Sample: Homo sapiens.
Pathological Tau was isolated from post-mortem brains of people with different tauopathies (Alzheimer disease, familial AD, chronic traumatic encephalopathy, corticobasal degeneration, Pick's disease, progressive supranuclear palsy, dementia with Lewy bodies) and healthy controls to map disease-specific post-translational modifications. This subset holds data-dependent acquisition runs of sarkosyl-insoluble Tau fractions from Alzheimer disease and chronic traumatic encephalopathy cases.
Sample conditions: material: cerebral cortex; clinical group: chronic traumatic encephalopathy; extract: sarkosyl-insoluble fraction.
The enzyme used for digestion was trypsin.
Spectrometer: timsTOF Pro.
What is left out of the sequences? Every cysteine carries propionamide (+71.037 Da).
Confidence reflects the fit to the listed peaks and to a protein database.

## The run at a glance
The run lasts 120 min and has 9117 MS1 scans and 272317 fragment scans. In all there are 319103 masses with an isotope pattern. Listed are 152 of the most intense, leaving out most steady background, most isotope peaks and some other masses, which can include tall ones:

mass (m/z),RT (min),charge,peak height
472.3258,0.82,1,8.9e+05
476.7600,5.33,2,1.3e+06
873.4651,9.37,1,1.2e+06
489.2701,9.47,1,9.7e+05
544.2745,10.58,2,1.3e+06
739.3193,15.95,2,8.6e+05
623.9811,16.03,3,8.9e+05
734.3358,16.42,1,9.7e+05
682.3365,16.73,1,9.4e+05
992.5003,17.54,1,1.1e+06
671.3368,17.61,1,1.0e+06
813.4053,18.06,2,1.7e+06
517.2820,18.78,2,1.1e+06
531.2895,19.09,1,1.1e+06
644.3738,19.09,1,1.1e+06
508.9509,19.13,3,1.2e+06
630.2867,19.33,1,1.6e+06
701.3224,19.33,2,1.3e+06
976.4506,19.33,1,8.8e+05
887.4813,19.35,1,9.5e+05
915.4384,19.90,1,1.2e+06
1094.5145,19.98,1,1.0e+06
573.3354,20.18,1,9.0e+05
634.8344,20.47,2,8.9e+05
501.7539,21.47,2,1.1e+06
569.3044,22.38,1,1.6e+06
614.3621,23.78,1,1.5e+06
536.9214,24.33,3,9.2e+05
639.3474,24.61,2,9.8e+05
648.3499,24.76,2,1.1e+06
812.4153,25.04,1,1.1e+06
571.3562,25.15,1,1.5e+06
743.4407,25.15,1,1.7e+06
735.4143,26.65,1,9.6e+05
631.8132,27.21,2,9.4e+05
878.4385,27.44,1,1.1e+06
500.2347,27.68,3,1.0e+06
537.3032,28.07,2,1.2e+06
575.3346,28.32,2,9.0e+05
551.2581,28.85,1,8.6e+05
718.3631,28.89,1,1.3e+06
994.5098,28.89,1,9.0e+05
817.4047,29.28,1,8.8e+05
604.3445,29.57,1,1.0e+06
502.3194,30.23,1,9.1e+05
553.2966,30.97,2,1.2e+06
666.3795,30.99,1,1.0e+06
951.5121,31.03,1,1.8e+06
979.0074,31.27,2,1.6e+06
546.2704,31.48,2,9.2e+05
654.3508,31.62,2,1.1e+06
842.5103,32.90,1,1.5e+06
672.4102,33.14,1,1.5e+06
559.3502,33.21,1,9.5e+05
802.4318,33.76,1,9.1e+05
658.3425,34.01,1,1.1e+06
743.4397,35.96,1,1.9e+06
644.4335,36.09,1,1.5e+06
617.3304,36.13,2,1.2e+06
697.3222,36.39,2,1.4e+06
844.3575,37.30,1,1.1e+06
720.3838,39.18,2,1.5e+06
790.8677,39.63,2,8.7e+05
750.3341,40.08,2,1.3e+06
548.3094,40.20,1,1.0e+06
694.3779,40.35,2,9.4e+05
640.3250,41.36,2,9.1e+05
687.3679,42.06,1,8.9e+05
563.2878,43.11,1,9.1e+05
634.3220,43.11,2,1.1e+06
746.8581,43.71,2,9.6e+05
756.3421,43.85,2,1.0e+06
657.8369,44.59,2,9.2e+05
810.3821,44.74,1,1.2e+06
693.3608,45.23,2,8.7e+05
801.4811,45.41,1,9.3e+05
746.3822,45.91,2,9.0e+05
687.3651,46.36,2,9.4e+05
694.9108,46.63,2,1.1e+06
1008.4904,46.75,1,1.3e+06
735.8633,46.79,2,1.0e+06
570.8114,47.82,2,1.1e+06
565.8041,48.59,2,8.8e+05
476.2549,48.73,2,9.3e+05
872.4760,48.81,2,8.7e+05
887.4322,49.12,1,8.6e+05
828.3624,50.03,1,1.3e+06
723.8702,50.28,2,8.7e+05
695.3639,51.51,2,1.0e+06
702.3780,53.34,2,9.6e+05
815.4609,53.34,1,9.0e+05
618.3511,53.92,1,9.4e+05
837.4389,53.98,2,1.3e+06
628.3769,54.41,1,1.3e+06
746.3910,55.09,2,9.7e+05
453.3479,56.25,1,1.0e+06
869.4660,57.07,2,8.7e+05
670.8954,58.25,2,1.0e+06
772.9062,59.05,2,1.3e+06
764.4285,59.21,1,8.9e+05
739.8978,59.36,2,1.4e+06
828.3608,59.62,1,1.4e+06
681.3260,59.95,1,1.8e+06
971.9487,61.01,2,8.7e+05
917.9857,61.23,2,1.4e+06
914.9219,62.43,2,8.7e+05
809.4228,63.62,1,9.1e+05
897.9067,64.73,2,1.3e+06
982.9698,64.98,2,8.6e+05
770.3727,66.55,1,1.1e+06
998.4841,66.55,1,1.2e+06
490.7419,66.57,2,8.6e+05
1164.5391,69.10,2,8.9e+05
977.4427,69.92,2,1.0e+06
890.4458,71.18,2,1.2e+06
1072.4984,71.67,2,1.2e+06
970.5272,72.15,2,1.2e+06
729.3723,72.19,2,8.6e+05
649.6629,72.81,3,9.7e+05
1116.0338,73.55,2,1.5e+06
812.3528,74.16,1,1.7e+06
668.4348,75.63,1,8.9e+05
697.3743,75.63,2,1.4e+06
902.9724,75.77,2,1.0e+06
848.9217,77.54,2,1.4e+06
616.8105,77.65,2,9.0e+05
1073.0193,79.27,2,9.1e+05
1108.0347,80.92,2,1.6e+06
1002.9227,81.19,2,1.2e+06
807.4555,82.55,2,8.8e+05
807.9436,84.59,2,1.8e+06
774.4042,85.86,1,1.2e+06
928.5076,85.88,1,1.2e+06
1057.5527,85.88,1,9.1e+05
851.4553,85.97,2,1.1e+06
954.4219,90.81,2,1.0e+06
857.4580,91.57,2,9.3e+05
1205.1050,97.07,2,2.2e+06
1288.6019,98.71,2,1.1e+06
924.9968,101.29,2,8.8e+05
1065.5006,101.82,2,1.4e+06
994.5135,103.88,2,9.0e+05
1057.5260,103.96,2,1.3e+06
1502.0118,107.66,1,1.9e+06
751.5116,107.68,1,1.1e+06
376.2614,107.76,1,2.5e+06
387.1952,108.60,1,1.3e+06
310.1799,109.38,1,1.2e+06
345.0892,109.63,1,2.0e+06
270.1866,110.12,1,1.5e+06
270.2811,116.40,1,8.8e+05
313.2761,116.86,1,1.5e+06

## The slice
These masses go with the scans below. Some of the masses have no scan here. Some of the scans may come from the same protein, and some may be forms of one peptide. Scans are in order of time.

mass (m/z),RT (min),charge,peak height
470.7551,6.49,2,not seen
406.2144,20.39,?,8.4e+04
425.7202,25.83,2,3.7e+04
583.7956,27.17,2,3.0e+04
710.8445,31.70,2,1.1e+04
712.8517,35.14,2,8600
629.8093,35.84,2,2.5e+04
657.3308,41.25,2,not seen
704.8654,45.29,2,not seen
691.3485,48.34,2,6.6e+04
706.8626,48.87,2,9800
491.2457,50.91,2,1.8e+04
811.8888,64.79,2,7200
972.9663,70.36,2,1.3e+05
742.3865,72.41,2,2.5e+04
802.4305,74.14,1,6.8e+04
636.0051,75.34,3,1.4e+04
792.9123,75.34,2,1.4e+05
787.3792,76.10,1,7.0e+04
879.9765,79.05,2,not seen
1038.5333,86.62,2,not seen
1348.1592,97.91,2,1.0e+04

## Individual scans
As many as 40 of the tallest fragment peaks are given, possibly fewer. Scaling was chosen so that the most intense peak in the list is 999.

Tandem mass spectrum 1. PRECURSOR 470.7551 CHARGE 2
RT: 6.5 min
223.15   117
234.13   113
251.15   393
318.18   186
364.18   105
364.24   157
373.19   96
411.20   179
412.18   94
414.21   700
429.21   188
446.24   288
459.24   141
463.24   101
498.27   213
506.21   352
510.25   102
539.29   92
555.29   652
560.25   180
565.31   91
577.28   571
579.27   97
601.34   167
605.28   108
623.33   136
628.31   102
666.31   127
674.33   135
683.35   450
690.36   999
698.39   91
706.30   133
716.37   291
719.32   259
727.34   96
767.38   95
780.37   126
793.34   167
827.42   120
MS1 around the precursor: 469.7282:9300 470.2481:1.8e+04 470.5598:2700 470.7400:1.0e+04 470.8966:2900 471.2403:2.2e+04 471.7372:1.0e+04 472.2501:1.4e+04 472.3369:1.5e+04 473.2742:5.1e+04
Fragment annotation: 318.18 y3 +NGK, 446.24 y4 +Q, 577.28 y5 +M, 690.36 y6 +L, 827.42 y7 +H, 414.21 y7^2+, 251.15 b2 +IH, 364.24 b3 +L, 623.33 b5 +MQ, 429.21 y4-17, 560.25 y5-17, 223.15 a2, 373.19 int. LMQ, 510.25 int. HLMQ
Match: IHLMQNGK
Confidence: probable, 90%
Could also be: none close

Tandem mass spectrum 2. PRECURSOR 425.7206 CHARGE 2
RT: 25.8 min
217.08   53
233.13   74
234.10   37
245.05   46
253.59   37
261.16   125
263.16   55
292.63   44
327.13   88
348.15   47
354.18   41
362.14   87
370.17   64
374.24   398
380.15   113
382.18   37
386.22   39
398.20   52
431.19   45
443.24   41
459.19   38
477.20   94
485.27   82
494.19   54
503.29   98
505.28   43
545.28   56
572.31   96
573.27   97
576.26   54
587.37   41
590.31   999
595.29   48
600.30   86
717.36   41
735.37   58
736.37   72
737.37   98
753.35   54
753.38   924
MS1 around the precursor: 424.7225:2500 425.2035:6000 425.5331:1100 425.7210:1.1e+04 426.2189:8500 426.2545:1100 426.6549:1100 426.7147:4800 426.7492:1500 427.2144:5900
Fragment annotation: 261.16 y3 +GGK, 374.24 y4 +L, 503.29 y5 +E, 590.31 y6 +S, 753.38 y7 +Y, 348.15 b3 +PYS, 477.20 b4 +E, 485.27 y5-18, 572.31 y6-18, 735.37 y7-18, 459.19 b4-18, 233.13 a2, 362.14 int. YSE-18, 380.15 int. YSE
Match: PYSELGGK
Confidence: confident, 99%
Could also be: none close

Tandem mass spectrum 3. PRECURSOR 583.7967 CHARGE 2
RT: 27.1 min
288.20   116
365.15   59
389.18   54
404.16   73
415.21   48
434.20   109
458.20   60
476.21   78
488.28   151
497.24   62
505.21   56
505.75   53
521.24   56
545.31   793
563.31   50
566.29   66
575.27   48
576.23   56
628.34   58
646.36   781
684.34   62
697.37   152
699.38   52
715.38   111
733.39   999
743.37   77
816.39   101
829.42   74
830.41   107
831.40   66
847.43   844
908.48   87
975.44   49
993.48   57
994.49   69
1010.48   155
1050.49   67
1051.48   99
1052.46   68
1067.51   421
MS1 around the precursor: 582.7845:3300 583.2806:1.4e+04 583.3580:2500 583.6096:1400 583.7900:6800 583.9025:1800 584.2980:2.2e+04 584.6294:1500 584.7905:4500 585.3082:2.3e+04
Fragment annotation: 288.20 y2 +LR, 488.28 y4 +AE, 545.31 y5 +G, 646.36 y6 +T, 733.39 y7 +S, 847.43 y8 +N, 1010.48 y9 +Y, 505.75 y9^2+, 1067.51 y10 +G, 434.20 b4, 521.24 b5 +S, 628.34 y6-18, 715.38 y7-18, 829.42 y8-18, 830.41 y8-17, 415.21 y8-18^2+, 497.24 y9-17^2+, 1050.49 y10-17, 975.44 b10-17, 365.15 int. YNS
Match: VGYNSTGAELR
Confidence: confident, 99%
Could also be: none close

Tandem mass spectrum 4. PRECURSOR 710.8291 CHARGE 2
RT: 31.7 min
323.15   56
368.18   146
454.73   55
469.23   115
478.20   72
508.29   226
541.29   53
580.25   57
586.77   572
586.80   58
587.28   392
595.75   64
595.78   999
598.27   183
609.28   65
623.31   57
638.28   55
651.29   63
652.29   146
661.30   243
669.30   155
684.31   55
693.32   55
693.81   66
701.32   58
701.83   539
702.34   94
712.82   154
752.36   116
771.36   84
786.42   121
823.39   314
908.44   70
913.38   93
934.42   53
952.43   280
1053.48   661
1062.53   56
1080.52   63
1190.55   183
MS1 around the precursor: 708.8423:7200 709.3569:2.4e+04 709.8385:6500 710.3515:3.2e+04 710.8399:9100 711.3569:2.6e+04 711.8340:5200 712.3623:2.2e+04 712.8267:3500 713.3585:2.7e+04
Fragment annotation: 508.29 y4, 623.31 y5 +D, 752.36 y6 +E, 823.39 y7 +A, 952.43 y8 +E, 1053.48 y9 +T, 1190.55 y10 +H, 595.78 y10^2+, 661.30 y11^2+ +M, 368.18 b3 +VMH, 469.23 b4 +T, 598.27 b5 +E, 669.30 b6 +A, 913.38 b8 +ED, 934.42 y8-18, 586.77 y10-18^2+, 652.29 y11-18^2+, 580.25 b5-18, 651.29 b6-18, 701.83 parent-18^2+
Match: VMHTEAEDVSFR
Confidence: confident, 99%
Could also be: none close

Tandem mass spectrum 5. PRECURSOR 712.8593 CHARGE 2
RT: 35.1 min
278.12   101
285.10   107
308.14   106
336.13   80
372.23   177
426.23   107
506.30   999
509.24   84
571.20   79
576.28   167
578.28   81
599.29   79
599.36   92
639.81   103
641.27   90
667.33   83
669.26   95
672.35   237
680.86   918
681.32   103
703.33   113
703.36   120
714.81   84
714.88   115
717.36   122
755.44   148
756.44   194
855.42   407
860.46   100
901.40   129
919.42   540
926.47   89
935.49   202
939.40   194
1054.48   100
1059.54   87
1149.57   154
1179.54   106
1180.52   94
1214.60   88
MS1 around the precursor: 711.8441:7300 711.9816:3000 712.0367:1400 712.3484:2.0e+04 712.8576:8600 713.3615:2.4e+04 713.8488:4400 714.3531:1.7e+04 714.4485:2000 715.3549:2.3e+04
Fragment annotation: 506.30 y4, 935.49 y9, 1149.57 y11 +DV, 717.36 b7, 919.42 b9 +SD, 1179.54 b11 +PY, 639.81 b12^2+ +V, 860.46 y8-18, 426.23 b4-64, 855.42 b9-64, 901.40 b9-18, 1214.60 b12-64, 680.86 parent-64^2+
Match: KM(ox)DVGGLSDPYVK
Confidence: confident, 99%
Could also be: none close

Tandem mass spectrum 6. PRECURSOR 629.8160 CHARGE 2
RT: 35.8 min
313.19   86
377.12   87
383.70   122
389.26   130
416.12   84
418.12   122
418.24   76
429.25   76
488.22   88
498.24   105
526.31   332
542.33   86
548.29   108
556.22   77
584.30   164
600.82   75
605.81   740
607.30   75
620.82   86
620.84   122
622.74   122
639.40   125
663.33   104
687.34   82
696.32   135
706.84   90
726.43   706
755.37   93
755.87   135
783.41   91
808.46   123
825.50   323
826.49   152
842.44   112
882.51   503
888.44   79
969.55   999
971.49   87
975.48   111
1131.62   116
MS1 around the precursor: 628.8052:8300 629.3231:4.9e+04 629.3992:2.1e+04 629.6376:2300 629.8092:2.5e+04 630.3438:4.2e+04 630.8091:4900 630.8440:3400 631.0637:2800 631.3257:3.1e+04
Fragment annotation: 389.26 y3 +LTR, 526.31 y4 +H, 639.40 y5 +L, 726.43 y6 +S, 825.50 y7 +V, 882.51 y8 +G, 969.55 y9 +S, 377.12 b3 +DCS, 808.46 y7-17, 416.12 b4-18, 620.82 parent-18^2+
Match: DCSGVSLHLTR
Confidence: confident, 99%
Could also be: none close

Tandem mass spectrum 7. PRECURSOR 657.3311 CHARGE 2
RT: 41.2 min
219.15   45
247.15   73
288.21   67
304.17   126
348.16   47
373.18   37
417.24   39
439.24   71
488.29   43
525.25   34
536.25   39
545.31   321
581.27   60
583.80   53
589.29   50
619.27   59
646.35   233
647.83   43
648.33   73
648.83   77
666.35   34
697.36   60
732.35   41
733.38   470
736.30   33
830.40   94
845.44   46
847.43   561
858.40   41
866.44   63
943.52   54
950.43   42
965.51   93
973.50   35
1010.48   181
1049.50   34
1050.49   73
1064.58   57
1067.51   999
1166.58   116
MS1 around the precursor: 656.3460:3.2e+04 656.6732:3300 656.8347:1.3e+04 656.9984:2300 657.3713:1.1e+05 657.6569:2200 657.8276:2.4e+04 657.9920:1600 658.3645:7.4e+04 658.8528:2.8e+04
Relative to scan 3, the neutral mass is about 147.07 Da heavier. The peaks in common include that scan's y2, y4, y5, y6, y7, y8, y9 and y10. Shifted by that mass: that scan's b4 to 581.27 (b5 here).
Fragment annotation: 288.21 y2 +LR, 417.24 y3 +E, 488.29 y4 +A, 545.31 y5 +G, 646.35 y6 +T, 733.38 y7 +S, 847.43 y8 +N, 1010.48 y9 +Y, 1067.51 y10 +G, 1166.58 y11 +V, 583.80 y11^2+, 247.15 b2 +FV, 304.17 b3 +G, 581.27 b5 +YN, 830.40 y8-17, 1049.50 y10-18, 1050.49 y10-17, 525.25 y10-18^2+, 219.15 a2, 648.33 parent-18^2+, 648.83 parent-17^2+
Match: FVGYNSTGAELR
Confidence: confident, 99%
Could also be: none close

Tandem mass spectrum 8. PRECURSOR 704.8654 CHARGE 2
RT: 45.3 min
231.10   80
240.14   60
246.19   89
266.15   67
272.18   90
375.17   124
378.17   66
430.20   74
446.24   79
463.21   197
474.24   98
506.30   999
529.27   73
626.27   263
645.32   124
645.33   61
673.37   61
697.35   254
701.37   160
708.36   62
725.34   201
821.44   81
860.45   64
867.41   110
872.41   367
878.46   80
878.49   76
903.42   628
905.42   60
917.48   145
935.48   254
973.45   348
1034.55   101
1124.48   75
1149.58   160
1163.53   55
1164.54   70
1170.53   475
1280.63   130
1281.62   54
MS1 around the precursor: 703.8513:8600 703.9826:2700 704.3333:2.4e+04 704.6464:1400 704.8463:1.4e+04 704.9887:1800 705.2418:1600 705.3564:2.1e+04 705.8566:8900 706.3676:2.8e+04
Relative to scan 5, the neutral mass is about 15.99 Da lighter. Recurring here: scan 5's y4, y9 and y11. Shifted by that mass: that scan's b7 to 701.37, b9 to 903.42, b11 to 1163.53.
Fragment annotation: 246.19 y2 +VK, 506.30 y4 +PY, 708.36 y6 +SD, 821.44 y7 +L, 878.46 y8 +G, 935.48 y9 +G, 1034.55 y10 +V, 1149.58 y11 +D, 1280.63 y12 +M, 375.17 b3 +KMD, 474.24 b4 +V, 701.37 b7 +GGL, 903.42 b9 +SD, 1163.53 b11 +PY, 860.45 y8-18, 917.48 y9-18, 446.24 a4, 673.37 a7, 1164.54 b11 isotope
Match: KMDVGGLSDPYVK
Confidence: confident, 99%
Could also be: none close

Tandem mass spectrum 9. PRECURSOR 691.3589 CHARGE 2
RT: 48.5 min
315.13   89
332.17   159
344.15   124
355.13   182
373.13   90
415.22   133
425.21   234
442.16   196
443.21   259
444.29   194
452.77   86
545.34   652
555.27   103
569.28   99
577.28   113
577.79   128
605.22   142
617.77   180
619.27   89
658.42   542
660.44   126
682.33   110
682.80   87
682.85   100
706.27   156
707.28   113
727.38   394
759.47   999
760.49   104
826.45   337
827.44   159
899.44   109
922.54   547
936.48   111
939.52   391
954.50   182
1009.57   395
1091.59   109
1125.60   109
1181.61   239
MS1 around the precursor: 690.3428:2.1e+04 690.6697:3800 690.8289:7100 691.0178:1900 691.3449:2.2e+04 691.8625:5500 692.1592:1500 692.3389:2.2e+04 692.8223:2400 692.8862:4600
Fragment annotation: 444.29 y4, 545.34 y5 +T, 658.42 y6 +L, 759.47 y7 +T, 922.54 y8 +Y, 1009.57 y9 +S, 1181.61 y11 +GD, 373.13 b4, 452.77 y8-18^2+, 442.16 b5-18, 605.22 b6-18, 706.27 b7-18
Match: EAGDSYTLTVVAR
Confidence: confident, 99%
Could also be: none close

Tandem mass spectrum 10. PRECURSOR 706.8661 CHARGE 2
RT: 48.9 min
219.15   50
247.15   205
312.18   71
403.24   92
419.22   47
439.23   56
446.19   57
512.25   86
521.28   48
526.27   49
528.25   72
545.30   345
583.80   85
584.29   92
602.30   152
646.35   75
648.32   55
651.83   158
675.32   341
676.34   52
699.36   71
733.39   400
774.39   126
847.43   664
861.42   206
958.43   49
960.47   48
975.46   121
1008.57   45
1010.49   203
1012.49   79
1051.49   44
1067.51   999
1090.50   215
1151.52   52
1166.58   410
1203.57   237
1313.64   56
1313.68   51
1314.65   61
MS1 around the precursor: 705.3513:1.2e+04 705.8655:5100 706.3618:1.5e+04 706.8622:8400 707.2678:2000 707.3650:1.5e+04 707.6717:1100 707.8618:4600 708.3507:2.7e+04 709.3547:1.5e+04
Compared with scan 7, the neutral mass is about 99.07 Da heavier. The peaks in common include that scan's y5, y6, y7, y8, y9, y10, y11 and y11^2+. Shifted by that mass: scan 7's b3 to 403.24 (b4 here).
Fragment annotation: 545.30 y5, 646.35 y6 +T, 733.39 y7 +S, 847.43 y8 +N, 1010.49 y9 +Y, 1067.51 y10 +G, 1166.58 y11 +V, 583.80 y11^2+, 1313.64 y12 +F, 247.15 b2 +VF, 403.24 b4 +VG, 648.32 y12-18^2+, 219.15 a2, 1314.65 y12 isotope
Match: VFVGYNSTGAELR
Confidence: confident, 99%
Could also be: none close

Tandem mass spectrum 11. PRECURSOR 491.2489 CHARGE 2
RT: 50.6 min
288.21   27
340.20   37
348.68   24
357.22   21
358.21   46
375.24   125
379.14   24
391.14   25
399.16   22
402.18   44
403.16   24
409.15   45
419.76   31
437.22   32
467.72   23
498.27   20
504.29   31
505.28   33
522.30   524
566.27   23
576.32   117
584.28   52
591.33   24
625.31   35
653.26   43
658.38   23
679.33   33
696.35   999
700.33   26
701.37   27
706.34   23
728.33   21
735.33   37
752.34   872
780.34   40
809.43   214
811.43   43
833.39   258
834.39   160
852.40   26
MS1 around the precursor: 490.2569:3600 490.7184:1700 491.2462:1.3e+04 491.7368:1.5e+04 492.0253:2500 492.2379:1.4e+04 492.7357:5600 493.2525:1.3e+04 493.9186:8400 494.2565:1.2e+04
Fragment annotation: 288.21 y2 +LR, 375.24 y3 +S, 522.30 y4 +F, 696.35 y5 +C, 348.68 y5^2+, 809.43 y6 +I, 357.22 y3-18, 358.21 y3-17, 504.29 y4-18, 505.28 y4-17, 679.33 y5-17, 403.16 int. DIC, 409.15 int. CFS
Match: GDICFSLR
Confidence: confident, 99%
Could also be: none close

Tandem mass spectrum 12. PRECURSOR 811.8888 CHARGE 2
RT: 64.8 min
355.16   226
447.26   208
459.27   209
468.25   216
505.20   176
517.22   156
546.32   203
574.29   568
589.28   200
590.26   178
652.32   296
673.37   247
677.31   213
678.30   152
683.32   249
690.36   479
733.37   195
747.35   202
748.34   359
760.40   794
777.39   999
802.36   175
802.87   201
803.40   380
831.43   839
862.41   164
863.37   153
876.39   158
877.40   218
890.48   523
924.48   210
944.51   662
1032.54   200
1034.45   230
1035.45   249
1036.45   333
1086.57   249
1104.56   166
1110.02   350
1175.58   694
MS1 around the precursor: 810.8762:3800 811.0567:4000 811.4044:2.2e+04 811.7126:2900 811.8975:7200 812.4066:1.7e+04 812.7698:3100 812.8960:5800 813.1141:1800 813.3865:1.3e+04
Fragment annotation: 459.27 y4, 574.29 y5 +D, 673.37 y6 +V, 760.40 y7 +S, 831.43 y8 +A, 944.51 y9 +L, 1175.58 y11 +GC, 652.32 y12^2+ +Q, 505.20 b5, 863.37 b8 +CLA, 802.87 parent-18^2+
Match: DGFQGCLASVDLNGR
Confidence: confident, 99%
Could also be: none close

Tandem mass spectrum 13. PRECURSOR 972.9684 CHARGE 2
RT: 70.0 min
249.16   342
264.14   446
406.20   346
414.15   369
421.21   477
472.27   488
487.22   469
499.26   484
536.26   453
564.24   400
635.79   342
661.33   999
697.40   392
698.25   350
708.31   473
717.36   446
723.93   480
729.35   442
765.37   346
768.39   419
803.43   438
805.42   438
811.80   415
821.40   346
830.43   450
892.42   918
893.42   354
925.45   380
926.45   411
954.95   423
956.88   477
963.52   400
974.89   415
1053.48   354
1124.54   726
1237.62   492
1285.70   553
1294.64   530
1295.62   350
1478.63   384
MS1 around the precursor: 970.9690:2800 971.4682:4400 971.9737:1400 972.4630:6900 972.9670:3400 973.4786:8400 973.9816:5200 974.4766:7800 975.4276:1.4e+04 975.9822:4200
Fragment annotation: 925.45 y8, 1053.48 y9 +Q, 1124.54 y10 +A, 1237.62 y11 +L, 1294.64 y12 +G, 708.31 b7, 821.40 b8 +L, 892.42 b9 +A, 926.45 y8 isotope
Match: GDLYMAGLAQGM(ox)YSNLPK
Confidence: probable, 90%
Could also be: none close

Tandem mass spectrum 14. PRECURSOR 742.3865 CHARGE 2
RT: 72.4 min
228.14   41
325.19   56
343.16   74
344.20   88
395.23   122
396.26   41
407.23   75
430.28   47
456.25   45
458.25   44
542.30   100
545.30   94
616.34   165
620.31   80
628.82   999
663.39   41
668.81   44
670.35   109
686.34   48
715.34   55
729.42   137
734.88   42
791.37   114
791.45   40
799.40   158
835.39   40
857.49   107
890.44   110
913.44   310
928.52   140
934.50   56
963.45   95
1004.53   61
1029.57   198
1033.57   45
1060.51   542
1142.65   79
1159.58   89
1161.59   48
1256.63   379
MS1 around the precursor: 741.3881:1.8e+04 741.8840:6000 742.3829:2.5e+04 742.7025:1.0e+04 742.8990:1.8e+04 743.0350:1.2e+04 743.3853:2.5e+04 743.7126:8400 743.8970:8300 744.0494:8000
Fragment annotation: 395.23 y3 +TFK, 542.30 y4 +F, 670.35 y5 +Q, 799.40 y6 +E, 913.44 y7 +N, 1060.51 y8 +F, 1159.58 y9 +V, 1256.63 y10 +P, 628.82 y10^2+, 228.14 b2 +LN, 325.19 b3 +P, 620.31 y10-17^2+, 407.23 b4-17, 344.20 int. PVF, 715.34 int. PVFNEQ
Match: LNPVFNEQFTFK
Confidence: confident, 99%
Could also be: none close

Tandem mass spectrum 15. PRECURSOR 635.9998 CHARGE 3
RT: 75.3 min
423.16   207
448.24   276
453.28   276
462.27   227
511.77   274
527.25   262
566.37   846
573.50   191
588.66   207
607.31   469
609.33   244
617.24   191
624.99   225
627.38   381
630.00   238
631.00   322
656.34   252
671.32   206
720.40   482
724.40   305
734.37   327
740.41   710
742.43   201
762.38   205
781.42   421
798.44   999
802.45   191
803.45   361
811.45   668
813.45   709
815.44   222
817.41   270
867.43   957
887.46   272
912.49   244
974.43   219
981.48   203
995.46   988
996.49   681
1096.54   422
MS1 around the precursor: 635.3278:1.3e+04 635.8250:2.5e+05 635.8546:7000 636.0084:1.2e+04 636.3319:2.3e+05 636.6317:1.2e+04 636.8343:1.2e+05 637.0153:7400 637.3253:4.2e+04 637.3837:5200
Fragment annotation: 627.38 y6, 798.44 y8 +GN, 995.46 b8, 724.40 y7-17, 781.42 y8-17, 630.00 parent-18^3+
Match: GYIHYVFDLGNGPNVIK
Confidence: possible, 60%
Could also be: none close
Further peaks fit a co-eluting peptide: AGKPVICATQM(ox)LESMIK/3 at m/z 636.33, with 453.28 b5, 566.37 b6, 720.40 y6, 740.41 b7, 811.45 b8, 867.43 y7, 1096.54 y9

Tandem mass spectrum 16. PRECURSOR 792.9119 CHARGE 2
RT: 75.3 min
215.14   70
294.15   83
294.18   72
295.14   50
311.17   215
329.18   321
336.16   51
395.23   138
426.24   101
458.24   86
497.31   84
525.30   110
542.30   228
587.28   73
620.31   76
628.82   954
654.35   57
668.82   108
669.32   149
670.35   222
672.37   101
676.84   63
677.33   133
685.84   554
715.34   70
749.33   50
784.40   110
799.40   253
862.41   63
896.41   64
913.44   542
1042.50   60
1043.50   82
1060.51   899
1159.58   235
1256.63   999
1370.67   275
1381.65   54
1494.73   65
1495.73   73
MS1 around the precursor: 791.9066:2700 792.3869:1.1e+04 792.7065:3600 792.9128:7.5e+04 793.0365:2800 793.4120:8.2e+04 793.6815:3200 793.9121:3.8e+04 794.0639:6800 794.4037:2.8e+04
Relative to scan 14, the neutral mass is about 101.05 Da heavier. The peaks in common include that scan's y4, y5, y6, y7, y8, y9, y10 and y10^2+. Moved by the same mass: scan 14's b2 to 329.18 (b3 here), b3 to 426.24 (b4 here).
Fragment annotation: 294.18 y2 +FK, 395.23 y3 +T, 542.30 y4 +F, 670.35 y5 +Q, 799.40 y6 +E, 913.44 y7 +N, 1060.51 y8 +F, 1159.58 y9 +V, 1256.63 y10 +P, 628.82 y10^2+, 1370.67 y11 +N, 685.84 y11^2+, 215.14 b2 +TL, 329.18 b3 +N, 426.24 b4 +P, 525.30 b5 +V, 672.37 b6 +F, 1043.50 b9 +NEQ, 896.41 y7-17, 1042.50 y8-18, 620.31 y10-17^2+, 676.84 y11-18^2+, 677.33 y11-17^2+, 311.17 b3-18, 497.31 a5, 784.40 parent-17^2+, 458.24 int. NPVF, 587.28 int. PVFNE, 715.34 int. PVFNEQ
Match: TLNPVFNEQFTFK
Confidence: confident, 99%
Could also be: none close

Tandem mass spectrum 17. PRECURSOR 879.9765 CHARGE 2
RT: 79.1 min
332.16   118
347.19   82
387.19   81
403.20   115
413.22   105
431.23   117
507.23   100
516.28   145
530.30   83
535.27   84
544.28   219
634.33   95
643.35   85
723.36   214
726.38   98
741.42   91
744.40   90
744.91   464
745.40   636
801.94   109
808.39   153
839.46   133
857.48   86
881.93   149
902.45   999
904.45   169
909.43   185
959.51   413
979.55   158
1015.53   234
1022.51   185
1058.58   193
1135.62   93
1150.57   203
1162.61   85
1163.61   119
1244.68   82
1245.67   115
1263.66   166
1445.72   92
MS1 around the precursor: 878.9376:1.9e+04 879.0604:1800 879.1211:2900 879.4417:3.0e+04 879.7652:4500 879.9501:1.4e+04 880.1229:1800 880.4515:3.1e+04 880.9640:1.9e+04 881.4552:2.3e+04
Fragment annotation: 507.23 y4, 902.45 y8, 1015.53 y9 +L, 1162.61 y10 +F, 1445.72 y13 +PDA, 723.36 y13^2+, 744.40 b7, 857.48 b8 +L, 726.38 b7-18, 839.46 b8-18, 1135.62 b11-18, 1163.61 y10 isotope
Match: VTLPDAFLPAQVCSAR
Confidence: probable, 90%
Could also be: none close

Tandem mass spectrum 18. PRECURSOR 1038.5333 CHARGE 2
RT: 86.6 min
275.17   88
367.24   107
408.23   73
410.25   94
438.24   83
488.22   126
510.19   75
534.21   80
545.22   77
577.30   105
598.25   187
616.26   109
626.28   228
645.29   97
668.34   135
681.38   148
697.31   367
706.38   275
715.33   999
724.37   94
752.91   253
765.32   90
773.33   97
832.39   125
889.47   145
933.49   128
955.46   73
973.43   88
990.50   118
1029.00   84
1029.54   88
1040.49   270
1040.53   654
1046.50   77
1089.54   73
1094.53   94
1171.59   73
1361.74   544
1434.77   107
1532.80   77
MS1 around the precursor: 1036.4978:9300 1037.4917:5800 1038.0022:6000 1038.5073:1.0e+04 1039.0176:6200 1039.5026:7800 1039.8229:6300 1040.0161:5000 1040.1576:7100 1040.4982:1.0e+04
Fragment annotation: 577.30 y5, 724.37 y6 +F, 1361.74 y13, 681.38 y13^2+, 715.33 b8, 626.28 b7-18, 697.31 b8-18, 1029.54 parent-18^2+
Match: EAVSEGAAPGTVVALFSVTDR
Confidence: possible, 60%
Could also be: none close

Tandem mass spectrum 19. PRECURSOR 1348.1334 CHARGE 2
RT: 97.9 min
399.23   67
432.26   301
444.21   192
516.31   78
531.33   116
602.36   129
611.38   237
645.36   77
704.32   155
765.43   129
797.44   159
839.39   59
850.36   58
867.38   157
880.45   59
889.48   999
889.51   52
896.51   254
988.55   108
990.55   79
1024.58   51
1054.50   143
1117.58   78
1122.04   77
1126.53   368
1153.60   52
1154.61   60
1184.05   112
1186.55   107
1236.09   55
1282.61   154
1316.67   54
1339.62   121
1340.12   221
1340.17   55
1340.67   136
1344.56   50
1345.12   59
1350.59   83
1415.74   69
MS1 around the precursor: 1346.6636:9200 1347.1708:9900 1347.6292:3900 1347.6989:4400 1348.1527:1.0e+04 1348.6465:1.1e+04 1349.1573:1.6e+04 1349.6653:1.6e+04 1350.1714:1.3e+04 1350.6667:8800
Fragment annotation: 516.31 y4, 645.36 y5 +E, 889.48 y7 +PF, 988.55 y8 +V, 1117.58 y9 +E, 1126.53 y18^2+, 1184.05 y19^2+ +N(deam), 444.21 b4, 704.32 b6 +PY, 867.38 b7 +Y, 1344.56 b11, 1282.61 y21-17^2+, 850.36 b7-17, 1339.62 parent-17^2+, 1340.12 parent-17^2+ isotope
Match: NTLN(deam)PYYNESFSFEVPFEQIQK
Confidence: likely, 75%
Could also be: N(deam)TLNPYYNESFSFEVPFEQIQK, unlikely, 10%
The fragments leave the site open.

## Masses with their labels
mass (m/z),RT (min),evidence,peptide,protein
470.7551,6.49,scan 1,IHLMQNGK,SYT1 (or a close relative)
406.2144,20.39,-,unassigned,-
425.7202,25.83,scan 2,PYSELGGK,SYT1
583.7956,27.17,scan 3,VGYNSTGAELR,SYT1
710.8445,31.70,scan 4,VMHTEAEDVSFR,NRXN3
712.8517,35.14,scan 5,KM(ox)DVGGLSDPYVK,SYT1 (or a close relative)
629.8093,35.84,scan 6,DCSGVSLHLTR,PAM
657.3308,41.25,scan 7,FVGYNSTGAELR,SYT1
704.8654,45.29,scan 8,KMDVGGLSDPYVK,SYT1 (or a close relative)
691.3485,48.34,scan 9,EAGDSYTLTVVAR,PCDH10
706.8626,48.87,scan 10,VFVGYNSTGAELR,SYT1
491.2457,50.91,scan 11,GDICFSLR,SYT1 (or a close relative)
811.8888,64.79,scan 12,DGFQGCLASVDLNGR,NRXN3 (or a close relative)
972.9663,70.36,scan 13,GDLYMAGLAQGM(ox)YSNLPK,NRXN3
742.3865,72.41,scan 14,LNPVFNEQFTFK,SYT1
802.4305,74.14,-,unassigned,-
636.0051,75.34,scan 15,GYIHYVFDLGNGPNVIK (uncertain),"NRXN3, if the peptide is right"
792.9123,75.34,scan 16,TLNPVFNEQFTFK,SYT1
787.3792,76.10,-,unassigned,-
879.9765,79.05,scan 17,VTLPDAFLPAQVCSAR,ATG9A
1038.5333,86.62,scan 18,EAVSEGAAPGTVVALFSVTDR (uncertain),"PCDH10, if the peptide is right"
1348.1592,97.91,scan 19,NTLN(deam)PYYNESFSFEVPFEQIQK (site uncertain),SYT1

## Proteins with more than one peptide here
- Scans 1, 2, 3, 5, 7, 8, 10, 11, 14, 16 and 19: 10 peptides of Synaptotagmin-1 (SYT1, P21579). These scans cover residues 202-214, 216-223, 275-282, 302-322, 334-355 and 377-389 of its 422 residues. 3 of the peptides could also come from a close relative.
- Scans 4, 12 and 13: 3 peptides of Neurexin-3 (NRXN3, Q9Y4C0). These scans cover residues 701-712, 990-1007 and 1013-1027 of its 1643 residues. 1 of the peptides could also come from a close relative. Scan 15 may belong here too.